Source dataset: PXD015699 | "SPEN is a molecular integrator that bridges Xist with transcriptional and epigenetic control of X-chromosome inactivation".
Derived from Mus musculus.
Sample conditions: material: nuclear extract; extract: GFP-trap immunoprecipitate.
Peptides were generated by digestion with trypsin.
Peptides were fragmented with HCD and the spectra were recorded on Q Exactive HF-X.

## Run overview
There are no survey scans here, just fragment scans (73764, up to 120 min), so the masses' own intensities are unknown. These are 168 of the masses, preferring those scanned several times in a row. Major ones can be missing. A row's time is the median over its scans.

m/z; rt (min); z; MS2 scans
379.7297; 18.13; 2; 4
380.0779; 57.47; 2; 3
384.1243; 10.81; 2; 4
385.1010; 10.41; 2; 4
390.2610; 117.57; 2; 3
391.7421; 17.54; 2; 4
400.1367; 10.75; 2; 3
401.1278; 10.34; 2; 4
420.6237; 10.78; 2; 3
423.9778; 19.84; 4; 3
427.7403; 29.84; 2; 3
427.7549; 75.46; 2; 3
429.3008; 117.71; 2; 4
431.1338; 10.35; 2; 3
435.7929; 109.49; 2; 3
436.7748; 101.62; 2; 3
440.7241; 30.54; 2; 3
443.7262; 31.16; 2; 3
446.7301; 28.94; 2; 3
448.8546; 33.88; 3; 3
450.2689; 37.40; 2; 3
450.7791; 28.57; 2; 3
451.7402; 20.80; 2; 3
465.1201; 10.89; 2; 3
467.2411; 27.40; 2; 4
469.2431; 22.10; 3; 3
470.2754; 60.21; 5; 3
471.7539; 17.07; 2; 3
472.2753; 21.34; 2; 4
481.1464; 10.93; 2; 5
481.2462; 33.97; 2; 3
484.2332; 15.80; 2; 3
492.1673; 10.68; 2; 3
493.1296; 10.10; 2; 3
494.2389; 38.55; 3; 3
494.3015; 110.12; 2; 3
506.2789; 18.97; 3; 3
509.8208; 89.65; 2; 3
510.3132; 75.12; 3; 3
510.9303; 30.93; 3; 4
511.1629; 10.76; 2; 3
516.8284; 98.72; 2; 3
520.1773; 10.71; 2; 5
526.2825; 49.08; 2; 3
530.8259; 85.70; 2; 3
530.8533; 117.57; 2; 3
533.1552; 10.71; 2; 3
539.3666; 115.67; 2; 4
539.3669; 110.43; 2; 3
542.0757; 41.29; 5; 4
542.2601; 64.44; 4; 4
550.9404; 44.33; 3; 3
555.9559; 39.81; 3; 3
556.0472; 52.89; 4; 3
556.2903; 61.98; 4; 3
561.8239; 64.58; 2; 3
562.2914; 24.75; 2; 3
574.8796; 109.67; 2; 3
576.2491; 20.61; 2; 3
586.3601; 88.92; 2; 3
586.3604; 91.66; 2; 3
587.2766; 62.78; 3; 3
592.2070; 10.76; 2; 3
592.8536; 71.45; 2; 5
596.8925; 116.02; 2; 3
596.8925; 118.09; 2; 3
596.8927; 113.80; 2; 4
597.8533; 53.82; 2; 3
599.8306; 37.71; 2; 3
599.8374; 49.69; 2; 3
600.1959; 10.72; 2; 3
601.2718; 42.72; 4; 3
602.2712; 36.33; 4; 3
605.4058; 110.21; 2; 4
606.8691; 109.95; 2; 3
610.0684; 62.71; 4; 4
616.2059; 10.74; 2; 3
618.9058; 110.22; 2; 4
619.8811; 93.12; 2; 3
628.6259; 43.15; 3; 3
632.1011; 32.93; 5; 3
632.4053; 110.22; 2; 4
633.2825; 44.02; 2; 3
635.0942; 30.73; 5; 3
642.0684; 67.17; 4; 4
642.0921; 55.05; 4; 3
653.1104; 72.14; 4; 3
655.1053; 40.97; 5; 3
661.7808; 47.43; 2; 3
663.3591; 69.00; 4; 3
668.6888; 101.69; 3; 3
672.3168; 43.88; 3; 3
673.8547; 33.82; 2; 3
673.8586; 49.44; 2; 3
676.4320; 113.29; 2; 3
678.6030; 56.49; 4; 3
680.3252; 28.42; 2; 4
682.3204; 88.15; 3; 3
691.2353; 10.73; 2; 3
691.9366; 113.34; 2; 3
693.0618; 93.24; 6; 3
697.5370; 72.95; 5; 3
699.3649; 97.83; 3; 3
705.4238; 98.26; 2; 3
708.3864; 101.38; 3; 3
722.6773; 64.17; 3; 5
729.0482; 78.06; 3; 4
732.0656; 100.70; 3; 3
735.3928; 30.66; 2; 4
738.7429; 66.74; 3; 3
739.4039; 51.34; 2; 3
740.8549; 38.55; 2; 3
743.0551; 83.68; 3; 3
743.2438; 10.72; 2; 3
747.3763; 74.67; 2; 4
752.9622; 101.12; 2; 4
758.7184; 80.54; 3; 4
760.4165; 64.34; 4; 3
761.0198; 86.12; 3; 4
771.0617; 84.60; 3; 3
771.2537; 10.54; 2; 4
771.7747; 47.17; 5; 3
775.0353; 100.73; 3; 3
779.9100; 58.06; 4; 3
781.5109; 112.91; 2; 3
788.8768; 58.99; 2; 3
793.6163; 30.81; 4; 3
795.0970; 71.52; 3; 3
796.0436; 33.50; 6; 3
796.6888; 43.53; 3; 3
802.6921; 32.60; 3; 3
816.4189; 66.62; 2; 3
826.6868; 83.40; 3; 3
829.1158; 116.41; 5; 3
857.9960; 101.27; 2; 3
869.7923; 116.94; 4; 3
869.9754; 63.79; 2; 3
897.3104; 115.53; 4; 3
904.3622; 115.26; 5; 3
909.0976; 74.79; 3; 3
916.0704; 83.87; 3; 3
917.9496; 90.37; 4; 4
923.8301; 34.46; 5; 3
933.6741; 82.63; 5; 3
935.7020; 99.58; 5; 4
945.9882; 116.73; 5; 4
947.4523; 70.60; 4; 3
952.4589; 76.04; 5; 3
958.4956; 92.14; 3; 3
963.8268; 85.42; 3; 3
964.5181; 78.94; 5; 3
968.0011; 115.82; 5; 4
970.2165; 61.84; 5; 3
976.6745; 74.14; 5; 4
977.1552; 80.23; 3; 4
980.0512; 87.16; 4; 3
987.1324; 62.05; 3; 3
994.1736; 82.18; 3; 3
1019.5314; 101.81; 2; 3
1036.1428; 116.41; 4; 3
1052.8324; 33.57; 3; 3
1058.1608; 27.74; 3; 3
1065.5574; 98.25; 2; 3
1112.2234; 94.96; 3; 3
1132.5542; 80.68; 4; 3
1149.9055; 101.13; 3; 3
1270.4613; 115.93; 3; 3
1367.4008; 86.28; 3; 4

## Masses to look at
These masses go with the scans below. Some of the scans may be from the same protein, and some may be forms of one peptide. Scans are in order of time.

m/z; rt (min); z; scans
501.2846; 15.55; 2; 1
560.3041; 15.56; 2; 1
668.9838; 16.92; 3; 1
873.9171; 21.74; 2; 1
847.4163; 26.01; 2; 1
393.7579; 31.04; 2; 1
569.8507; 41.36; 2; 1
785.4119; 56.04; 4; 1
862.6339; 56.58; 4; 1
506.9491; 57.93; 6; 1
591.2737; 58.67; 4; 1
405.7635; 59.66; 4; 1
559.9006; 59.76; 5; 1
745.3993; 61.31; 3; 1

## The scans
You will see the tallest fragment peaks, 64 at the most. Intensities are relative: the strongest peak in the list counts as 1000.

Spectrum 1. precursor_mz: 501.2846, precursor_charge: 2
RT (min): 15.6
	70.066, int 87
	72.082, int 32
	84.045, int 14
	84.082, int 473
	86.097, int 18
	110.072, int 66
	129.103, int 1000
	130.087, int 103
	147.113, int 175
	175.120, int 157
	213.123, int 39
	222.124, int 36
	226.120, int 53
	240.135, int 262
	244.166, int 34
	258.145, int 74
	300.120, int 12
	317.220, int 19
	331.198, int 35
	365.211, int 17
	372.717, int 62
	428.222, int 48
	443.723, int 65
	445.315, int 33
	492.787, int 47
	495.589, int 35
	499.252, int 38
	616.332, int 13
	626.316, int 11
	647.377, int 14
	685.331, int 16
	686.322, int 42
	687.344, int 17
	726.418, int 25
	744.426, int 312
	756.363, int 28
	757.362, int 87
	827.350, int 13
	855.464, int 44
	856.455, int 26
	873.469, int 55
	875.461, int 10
Top hit: KEPSDKAVK - firm
Protein: Matrin-3 (Matr3, Q8K310)
Identified fragments:
- imm(P), 70.07
- imm(V), 72.08
- imm(E-H2O), 84.05
- imm(K-NH3), 84.08
- y1-H2O, 129.10
- y1-NH3, 130.09
- y1, 147.11
- b2-H2O, 240.14
- b2, 258.15
- internal PSD, 300.12
- y3, 317.22
- y7^2, 372.72
- y4, 445.32
- internal PSDKA, 499.25
- y6, 647.38
- y7-H2O, 726.42
- y7, 744.43
- b8, 855.46
- y8, 873.47

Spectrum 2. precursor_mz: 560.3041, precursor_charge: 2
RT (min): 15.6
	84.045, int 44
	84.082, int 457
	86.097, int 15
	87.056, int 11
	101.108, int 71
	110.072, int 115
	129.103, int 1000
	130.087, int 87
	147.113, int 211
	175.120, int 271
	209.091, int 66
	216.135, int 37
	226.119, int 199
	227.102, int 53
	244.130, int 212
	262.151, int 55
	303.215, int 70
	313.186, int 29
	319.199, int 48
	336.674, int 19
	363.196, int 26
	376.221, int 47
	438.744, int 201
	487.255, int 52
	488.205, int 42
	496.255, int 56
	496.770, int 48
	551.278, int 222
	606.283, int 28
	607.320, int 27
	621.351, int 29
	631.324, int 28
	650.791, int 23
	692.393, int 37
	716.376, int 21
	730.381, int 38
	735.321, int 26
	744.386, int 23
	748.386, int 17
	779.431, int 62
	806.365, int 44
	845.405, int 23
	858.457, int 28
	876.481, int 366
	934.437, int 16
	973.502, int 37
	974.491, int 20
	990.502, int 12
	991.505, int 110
Top hit: KDPSASATSKK - firm
Protein: Matrin-3 (Matr3, Q8K310)
Identified fragments:
- imm(K-NH3), 84.08
- a1, 101.11
- y1-H2O, 129.10
- y1-NH3, 130.09
- y1, 147.11
- a2, 216.14
- b2-H2O, 226.12
- b2-NH3, 227.10
- b2, 244.13
- a3, 313.19
- y9^2, 438.74
- b10^2, 487.26
- y10^2, 496.26
- y6, 621.35
- y7, 692.39
- y8, 779.43
- b9, 845.41
- y9-H2O, 858.46
- y9, 876.48
- b10, 973.50
- y10-NH3, 974.49
- y10, 991.51

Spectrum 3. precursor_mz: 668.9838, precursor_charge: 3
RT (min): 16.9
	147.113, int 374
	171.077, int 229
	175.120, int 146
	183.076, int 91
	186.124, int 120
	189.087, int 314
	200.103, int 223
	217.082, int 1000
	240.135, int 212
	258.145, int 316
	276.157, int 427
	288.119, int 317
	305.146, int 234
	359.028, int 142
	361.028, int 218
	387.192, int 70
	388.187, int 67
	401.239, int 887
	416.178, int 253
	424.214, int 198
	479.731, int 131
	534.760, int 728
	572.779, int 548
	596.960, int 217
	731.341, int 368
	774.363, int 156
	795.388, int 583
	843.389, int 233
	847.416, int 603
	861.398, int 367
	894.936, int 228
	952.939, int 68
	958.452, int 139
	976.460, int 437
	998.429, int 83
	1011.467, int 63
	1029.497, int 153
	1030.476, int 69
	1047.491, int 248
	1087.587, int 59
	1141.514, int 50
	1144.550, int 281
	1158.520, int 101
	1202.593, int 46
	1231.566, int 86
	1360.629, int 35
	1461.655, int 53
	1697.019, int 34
Top hit: TDAQKTESPAEGKEQEEK - firm
Protein: Matrin-3 (Matr3, Q8K310)
Identified fragments:
- y1, 147.11
- internal GK, 186.12
- a2, 189.09
- internal AQ, 200.10
- b2, 217.08
- y2-H2O, 258.15
- y2, 276.16
- b3, 288.12
- y3-H2O, 387.19
- a4, 388.19
- b4, 416.18
- y7^2, 424.21
- b9^2, 479.73
- y10^2, 572.78
- y16^3, 596.96
- y13^2, 731.34
- b7, 774.36
- y14^2, 795.39
- b8-H2O, 843.39
- y7, 847.42
- b8, 861.40
- y16^2, 894.94
- b9, 958.45
- y8, 976.46
- b10-H2O, 1011.47
- b10, 1029.50
- y9-NH3, 1030.48
- y9, 1047.49
- b11-NH3, 1141.51
- y10, 1144.55
- b11, 1158.52
- y12, 1360.63

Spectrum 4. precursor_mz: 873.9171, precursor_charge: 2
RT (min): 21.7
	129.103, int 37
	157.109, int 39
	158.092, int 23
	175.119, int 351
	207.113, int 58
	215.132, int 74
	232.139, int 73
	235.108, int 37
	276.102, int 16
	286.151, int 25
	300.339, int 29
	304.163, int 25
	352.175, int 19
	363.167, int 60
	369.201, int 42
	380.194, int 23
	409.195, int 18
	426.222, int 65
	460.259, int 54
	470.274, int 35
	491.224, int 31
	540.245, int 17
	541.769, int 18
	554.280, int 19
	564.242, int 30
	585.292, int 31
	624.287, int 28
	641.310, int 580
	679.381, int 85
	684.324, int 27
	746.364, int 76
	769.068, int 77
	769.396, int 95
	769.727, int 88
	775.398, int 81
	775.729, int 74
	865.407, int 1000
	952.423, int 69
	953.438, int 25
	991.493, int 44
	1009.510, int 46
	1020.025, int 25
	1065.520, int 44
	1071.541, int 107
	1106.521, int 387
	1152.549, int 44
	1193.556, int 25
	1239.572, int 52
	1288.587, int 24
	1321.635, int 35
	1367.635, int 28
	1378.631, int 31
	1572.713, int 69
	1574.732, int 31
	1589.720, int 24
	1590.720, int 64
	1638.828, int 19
Top hit: SFQQSSLGRDSQGHGR - firm
Protein: Matrin-3 (Matr3, Q8K310)
Identified fragments:
- y1-H2O, 157.11
- y1-NH3, 158.09
- y1, 175.12
- a2, 207.11
- y2, 232.14
- b2, 235.11
- y3-NH3, 352.18
- b3, 363.17
- y3, 369.20
- y4-NH3, 409.20
- y4, 426.22
- b4, 491.22
- y10^2, 541.77
- y5, 554.28
- y11^2, 585.29
- y6-NH3, 624.29
- y6, 641.31
- y13-NH3^2, 684.32
- precursor-NH3^2, 865.41
- y9-NH3, 952.42
- b9, 991.49
- y10-NH3, 1065.52
- b10, 1106.52
- y11-NH3, 1152.55
- b11, 1193.56
- y12-NH3, 1239.57
- y13-NH3, 1367.64
- b13, 1378.63
- b15, 1572.71

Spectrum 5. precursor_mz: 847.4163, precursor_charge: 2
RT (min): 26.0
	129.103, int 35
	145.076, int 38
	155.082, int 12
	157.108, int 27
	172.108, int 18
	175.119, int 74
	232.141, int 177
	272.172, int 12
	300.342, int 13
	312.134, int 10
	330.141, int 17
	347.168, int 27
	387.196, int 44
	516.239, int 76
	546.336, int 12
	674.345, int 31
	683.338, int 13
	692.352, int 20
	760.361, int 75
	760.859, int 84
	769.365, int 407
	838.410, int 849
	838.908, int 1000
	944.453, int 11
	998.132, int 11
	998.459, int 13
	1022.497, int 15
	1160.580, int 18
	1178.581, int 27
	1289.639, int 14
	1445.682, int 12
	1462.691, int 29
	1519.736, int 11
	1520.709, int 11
Top hit: RTEEGPTLSYGRDGR - good
Protein: Matrin-3 (Matr3, Q8K310)
Identified fragments:
- internal GP, 155.08
- y1-H2O, 157.11
- y1, 175.12
- y2, 232.14
- y3-NH3, 330.14
- y3, 347.17
- b3, 387.20
- b4, 516.24
- b12^2, 674.35
- b14^2, 760.36
- y14-NH3^2, 760.86
- y14^2, 769.37
- precursor-H2O^2, 838.41
- precursor-NH3^2, 838.91
- y11-H2O, 1160.58
- y11, 1178.58
- y12-H2O, 1289.64
- b13-NH3, 1445.68
- b13, 1462.69
- b14, 1519.74
- y14-NH3, 1520.71

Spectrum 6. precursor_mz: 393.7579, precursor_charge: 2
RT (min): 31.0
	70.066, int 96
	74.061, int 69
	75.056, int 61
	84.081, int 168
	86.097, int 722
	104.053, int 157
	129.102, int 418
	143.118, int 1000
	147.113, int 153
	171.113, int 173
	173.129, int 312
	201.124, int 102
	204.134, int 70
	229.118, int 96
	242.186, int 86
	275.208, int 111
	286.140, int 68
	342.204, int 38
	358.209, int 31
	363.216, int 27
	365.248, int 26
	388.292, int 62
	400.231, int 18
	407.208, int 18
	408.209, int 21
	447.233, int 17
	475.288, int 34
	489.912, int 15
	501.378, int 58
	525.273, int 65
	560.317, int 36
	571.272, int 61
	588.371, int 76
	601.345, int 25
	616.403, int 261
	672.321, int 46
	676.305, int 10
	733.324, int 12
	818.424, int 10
Top hit: GIDLLKK - good or GLDLLKK - speculative
I/L variants: identical fragment masses.
Protein: Matrin-3 (Matr3, Q8K310) (or a close relative)
Identified fragments (top candidate):
- imm(K-NH3), 84.08
- imm(L/I), 86.10
- y1-H2O, 129.10
- a2, 143.12
- y1, 147.11
- b2, 171.11
- internal ID-CO, 201.12
- internal ID, 229.12
- internal LK, 242.19
- y2, 275.21
- b3, 286.14
- internal IDL, 342.20
- y6^2, 365.25
- y3, 388.29
- y4, 501.38
- y5, 616.40

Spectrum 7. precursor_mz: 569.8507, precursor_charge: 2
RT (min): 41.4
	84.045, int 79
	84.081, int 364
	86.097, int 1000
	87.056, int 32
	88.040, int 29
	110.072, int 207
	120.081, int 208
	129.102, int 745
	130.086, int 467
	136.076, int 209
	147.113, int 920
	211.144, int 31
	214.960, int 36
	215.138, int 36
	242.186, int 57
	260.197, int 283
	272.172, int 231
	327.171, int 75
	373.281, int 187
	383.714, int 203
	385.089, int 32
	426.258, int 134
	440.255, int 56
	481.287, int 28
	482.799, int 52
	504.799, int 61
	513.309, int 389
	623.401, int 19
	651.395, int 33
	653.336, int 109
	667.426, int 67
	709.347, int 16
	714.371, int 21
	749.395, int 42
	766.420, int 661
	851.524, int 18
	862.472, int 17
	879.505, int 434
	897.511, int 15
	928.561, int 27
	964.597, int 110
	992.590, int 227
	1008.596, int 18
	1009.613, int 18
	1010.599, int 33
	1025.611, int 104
Top hit: IPNRGIDLLK - firm
Protein: Matrin-3 (Matr3, Q8K310)
Identified fragments:
- imm(K-NH3), 84.08
- imm(L/I), 86.10
- imm(N), 87.06
- imm(D), 88.04
- y1-H2O, 129.10
- y1-NH3, 130.09
- y1, 147.11
- b2, 211.14
- y2-H2O, 242.19
- y2, 260.20
- y3, 373.28
- b7^2, 383.71
- b8^2, 440.26
- b4, 481.29
- y9-NH3^2, 504.80
- y9^2, 513.31
- a6, 623.40
- b6, 651.40
- internal PNRGID, 653.34
- b7-NH3, 749.40
- b7, 766.42
- b8-NH3, 862.47
- b8, 879.51
- y8, 928.56
- a9, 964.60
- b9, 992.59
- y9, 1025.61

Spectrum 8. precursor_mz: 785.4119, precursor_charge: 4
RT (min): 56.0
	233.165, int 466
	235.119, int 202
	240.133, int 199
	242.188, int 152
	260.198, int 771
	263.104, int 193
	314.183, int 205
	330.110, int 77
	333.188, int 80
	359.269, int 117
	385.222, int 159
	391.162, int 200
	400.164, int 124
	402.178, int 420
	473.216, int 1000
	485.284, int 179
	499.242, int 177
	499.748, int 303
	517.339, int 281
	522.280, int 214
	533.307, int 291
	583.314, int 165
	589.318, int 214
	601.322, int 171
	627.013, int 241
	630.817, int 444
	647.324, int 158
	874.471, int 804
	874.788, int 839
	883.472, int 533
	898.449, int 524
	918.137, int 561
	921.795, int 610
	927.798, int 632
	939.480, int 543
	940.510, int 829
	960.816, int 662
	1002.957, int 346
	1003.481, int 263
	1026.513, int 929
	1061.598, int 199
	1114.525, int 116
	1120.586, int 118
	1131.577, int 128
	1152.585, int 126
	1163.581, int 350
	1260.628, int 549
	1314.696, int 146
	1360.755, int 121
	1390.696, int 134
Top hit: FDQKQELGRVIHLSNLPHSGYSDSAVLK - good
Protein: Matrin-3 (Matr3, Q8K310)
Identified fragments:
- internal PH, 235.12
- y2-H2O, 242.19
- y2, 260.20
- b2, 263.10
- y3, 359.27
- internal QKQ, 385.22
- b3, 391.16
- y5, 517.34
- b15^3, 589.32
- b10^2, 601.32
- b16^3, 627.01
- y12^2, 630.82
- b5, 647.32
- b15-H2O^2, 874.47
- b15^2, 883.47
- y9, 939.48
- y10, 1026.51
- b20-NH3^2, 1120.59
- y11, 1163.58
- y12, 1260.63
- b25^2, 1390.70

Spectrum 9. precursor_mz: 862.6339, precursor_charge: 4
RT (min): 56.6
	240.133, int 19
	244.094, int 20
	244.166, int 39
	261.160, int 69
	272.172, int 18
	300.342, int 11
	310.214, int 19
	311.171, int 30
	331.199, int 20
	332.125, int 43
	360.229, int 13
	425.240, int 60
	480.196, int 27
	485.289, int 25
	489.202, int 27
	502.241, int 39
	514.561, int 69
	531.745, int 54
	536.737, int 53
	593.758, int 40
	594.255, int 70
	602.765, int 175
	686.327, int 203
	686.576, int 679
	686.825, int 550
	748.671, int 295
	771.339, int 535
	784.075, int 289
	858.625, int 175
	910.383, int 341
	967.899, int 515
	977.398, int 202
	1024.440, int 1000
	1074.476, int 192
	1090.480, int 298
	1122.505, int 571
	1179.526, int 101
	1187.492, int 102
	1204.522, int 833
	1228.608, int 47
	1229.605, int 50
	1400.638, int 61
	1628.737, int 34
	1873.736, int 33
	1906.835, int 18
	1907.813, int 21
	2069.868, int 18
Top hit: DSFDDRGPSLNPVLDYDHGSRSQESGYYDR - tentative
Protein: Matrin-3 (Matr3, Q8K310), if the peptide is right
Identified fragments:
- internal PVL, 310.21
- internal NPV, 311.17
- b3-H2O, 332.13
- internal PVLD, 425.24
- b9-H2O^2, 480.20
- b9^2, 489.20
- y13^3, 514.56
- b10-H2O^2, 536.74
- b11-H2O^2, 593.76
- b11-NH3^2, 594.26
- b11^2, 602.77
- y19^3, 748.67
- y13^2, 771.34
- y15^2, 910.38
- y16^2, 967.90
- b9, 977.40
- y17^2, 1024.44
- b10, 1090.48
- y19^2, 1122.51
- y20^2, 1179.53
- b11-NH3, 1187.49
- b11, 1204.52
- b13, 1400.64
- b15, 1628.74
- b17, 1906.84

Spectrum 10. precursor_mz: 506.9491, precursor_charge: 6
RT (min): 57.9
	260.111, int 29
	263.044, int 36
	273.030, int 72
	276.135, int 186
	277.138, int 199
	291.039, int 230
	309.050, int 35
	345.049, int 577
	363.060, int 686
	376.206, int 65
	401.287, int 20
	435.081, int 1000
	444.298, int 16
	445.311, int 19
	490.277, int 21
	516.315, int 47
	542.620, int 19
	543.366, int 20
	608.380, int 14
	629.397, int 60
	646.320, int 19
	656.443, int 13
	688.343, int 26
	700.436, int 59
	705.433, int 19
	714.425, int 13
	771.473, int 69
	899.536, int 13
Top hit: VIHLSNLPHSGYSDSAVLKLAEPYGKIK - tentative
Protein: Matrin-3 (Matr3, Q8K310), if the peptide is right
Identified fragments:
- y4, 445.31
- y5, 608.38
- y6, 705.43

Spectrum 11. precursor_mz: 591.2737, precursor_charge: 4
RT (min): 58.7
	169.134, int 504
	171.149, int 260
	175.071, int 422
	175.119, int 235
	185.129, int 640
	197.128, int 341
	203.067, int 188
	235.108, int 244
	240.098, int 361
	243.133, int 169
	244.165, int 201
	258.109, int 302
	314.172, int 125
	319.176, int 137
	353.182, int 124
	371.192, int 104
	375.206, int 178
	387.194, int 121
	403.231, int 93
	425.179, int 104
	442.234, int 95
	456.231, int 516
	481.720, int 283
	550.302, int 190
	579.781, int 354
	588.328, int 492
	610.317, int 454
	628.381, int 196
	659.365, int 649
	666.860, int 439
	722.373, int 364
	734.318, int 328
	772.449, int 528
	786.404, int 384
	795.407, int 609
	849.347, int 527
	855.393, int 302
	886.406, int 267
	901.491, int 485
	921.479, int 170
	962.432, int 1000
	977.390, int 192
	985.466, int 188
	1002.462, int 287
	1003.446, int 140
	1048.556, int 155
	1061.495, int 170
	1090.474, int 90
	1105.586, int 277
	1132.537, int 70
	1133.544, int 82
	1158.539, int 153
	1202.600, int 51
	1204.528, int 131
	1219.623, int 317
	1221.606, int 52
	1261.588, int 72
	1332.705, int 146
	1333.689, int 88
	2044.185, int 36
Top hit: DSFDDRGPSLNPVLDYDHGSR - firm
Protein: Matrin-3 (Matr3, Q8K310)
Identified fragments:
- a2, 175.07
- y1, 175.12
- b2, 203.07
- y3, 319.18
- y7^2, 425.18
- y4, 456.23
- y8^2, 481.72
- y10^2, 579.78
- y6, 734.32
- y7, 849.35
- y8, 962.43
- b9, 977.39
- y9, 1061.50
- b10, 1090.47
- y10, 1158.54
- b11, 1204.53

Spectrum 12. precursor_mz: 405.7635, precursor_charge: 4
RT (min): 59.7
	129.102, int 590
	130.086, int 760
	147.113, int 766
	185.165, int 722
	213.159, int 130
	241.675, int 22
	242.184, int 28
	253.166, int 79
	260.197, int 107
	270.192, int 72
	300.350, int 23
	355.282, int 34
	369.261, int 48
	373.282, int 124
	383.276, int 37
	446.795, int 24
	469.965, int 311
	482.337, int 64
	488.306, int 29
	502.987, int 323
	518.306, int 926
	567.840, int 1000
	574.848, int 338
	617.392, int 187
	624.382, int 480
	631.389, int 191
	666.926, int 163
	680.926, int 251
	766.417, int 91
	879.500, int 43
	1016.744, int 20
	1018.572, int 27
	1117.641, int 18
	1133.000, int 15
Compared with scan 7, the neutral mass is about 481.34 Da heavier. Shared peaks include that scan's y1, y2 and y3. Shifted by that mass, divided by the ion's charge: scan 7's b7^2 to 624.38 (b11^2 here), b8^2 to 680.93 (b12^2 here).
Top hit: LVLRIPNRGIDLLK - firm
Protein: Matrin-3 (Matr3, Q8K310)
Identified fragments:
- y1-H2O, 129.10
- y1-NH3, 130.09
- y1, 147.11
- a2, 185.17
- b2, 213.16
- b4^2, 241.68
- y2-H2O, 242.18
- y2, 260.20
- internal LR, 270.19
- internal VLR, 369.26
- y3, 373.28
- internal LRI, 383.28
- y12^3, 469.97
- y4, 488.31
- y13^3, 502.99
- b11^2, 624.38
- b12^2, 680.93

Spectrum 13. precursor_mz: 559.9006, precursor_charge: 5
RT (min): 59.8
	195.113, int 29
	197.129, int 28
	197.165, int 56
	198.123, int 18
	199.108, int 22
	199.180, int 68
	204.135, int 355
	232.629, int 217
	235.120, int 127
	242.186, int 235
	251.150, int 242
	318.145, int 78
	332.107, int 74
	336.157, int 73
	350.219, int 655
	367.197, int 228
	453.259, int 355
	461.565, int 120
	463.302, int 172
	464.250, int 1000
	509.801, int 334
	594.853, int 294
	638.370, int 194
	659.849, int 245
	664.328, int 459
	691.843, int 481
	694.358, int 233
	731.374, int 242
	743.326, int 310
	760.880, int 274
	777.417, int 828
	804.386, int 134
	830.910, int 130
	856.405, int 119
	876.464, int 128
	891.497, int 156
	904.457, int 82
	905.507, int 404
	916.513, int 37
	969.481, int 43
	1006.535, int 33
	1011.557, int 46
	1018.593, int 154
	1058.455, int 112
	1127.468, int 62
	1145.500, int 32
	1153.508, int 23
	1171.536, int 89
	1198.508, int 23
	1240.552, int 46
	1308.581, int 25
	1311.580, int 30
Top hit: VIHLSNLPHSGYSDSAVLKLAEPYGK - firm
Protein: Matrin-3 (Matr3, Q8K310)
Identified fragments:
- y2, 204.14
- y4^2, 232.63
- internal PH, 235.12
- internal LK, 242.19
- internal IH, 251.15
- internal PYG, 318.15
- b3, 350.22
- y3, 367.20
- y8^2, 453.26
- b4, 463.30
- y4, 464.25
- y9^2, 509.80
- y11^2, 594.85
- y12^2, 638.37
- b12^2, 659.85
- y6, 664.33
- b13-H2O^2, 694.36
- b14^2, 760.88
- y7, 777.42
- b15^2, 804.39
- b16-H2O^2, 830.91
- y8, 905.51
- y9, 1018.59

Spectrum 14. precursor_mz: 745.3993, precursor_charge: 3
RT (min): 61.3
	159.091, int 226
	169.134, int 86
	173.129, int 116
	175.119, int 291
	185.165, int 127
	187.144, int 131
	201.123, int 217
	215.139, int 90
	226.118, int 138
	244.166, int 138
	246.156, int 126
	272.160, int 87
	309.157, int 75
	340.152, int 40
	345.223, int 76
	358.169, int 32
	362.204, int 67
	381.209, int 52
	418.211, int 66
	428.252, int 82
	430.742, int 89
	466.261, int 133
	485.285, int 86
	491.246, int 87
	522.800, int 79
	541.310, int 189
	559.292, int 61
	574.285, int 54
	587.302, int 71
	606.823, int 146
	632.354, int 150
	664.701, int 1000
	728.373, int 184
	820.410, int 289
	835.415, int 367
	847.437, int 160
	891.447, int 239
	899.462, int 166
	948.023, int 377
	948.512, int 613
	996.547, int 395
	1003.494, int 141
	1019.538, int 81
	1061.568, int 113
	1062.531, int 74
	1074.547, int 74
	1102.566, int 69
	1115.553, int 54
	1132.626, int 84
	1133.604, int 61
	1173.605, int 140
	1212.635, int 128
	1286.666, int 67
Top hit: [Acetyl]-AEPPNPARGAVALLSEKEASGK - good
Protein: Round spermatid basic protein 1-like (Rsbn1l, D3Z0K6)
Identified fragments:
- internal PPN, 309.16
- b3, 340.15
- y4, 362.20
- y8^2, 418.21
- y5, 491.25
- b12^2, 587.30
- y19^3, 632.35
- y20^3, 664.70
- y8, 835.42
- y19^2, 948.02
- y9, 948.51
- y20^2, 996.55
- b10, 1003.49
- y10, 1061.57
- b11, 1102.57
- y11, 1132.63
- b12, 1173.61
- b13, 1286.67

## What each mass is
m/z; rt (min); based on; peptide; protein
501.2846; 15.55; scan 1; KEPSDKAVK; Matr3
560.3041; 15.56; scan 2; KDPSASATSKK; Matr3
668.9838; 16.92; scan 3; TDAQKTESPAEGKEQEEK; Matr3
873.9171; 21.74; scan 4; SFQQSSLGRDSQGHGR; Matr3
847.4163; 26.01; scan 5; RTEEGPTLSYGRDGR; Matr3
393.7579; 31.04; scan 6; GIDLLKK; Matr3 (or a close relative)
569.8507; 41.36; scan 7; IPNRGIDLLK; Matr3
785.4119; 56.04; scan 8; FDQKQELGRVIHLSNLPHSGYSDSAVLK; Matr3
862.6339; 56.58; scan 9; DSFDDRGPSLNPVLDYDHGSRSQESGYYDR (uncertain); Matr3, if the peptide is right
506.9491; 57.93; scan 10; VIHLSNLPHSGYSDSAVLKLAEPYGKIK (uncertain); Matr3, if the peptide is right
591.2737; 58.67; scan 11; DSFDDRGPSLNPVLDYDHGSR; Matr3
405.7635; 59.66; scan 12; LVLRIPNRGIDLLK; Matr3
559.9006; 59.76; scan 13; VIHLSNLPHSGYSDSAVLKLAEPYGK; Matr3
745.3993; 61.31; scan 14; [Acetyl]-AEPPNPARGAVALLSEKEASGK; Rsbn1l

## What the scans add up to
- Scans 1, 2, 3, 4, 5, 6, 7, 8, 11, 12 and 13: 11 peptides of Matrin-3 (Matr3, Q8K310). These scans cover residues 4-19, 149-163, 187-207, 488-522, 575-589, 612-629 and 692-711 of its 846 residues. 1 of the peptides could also come from a close relative. Scans 9 and 10 may belong here too.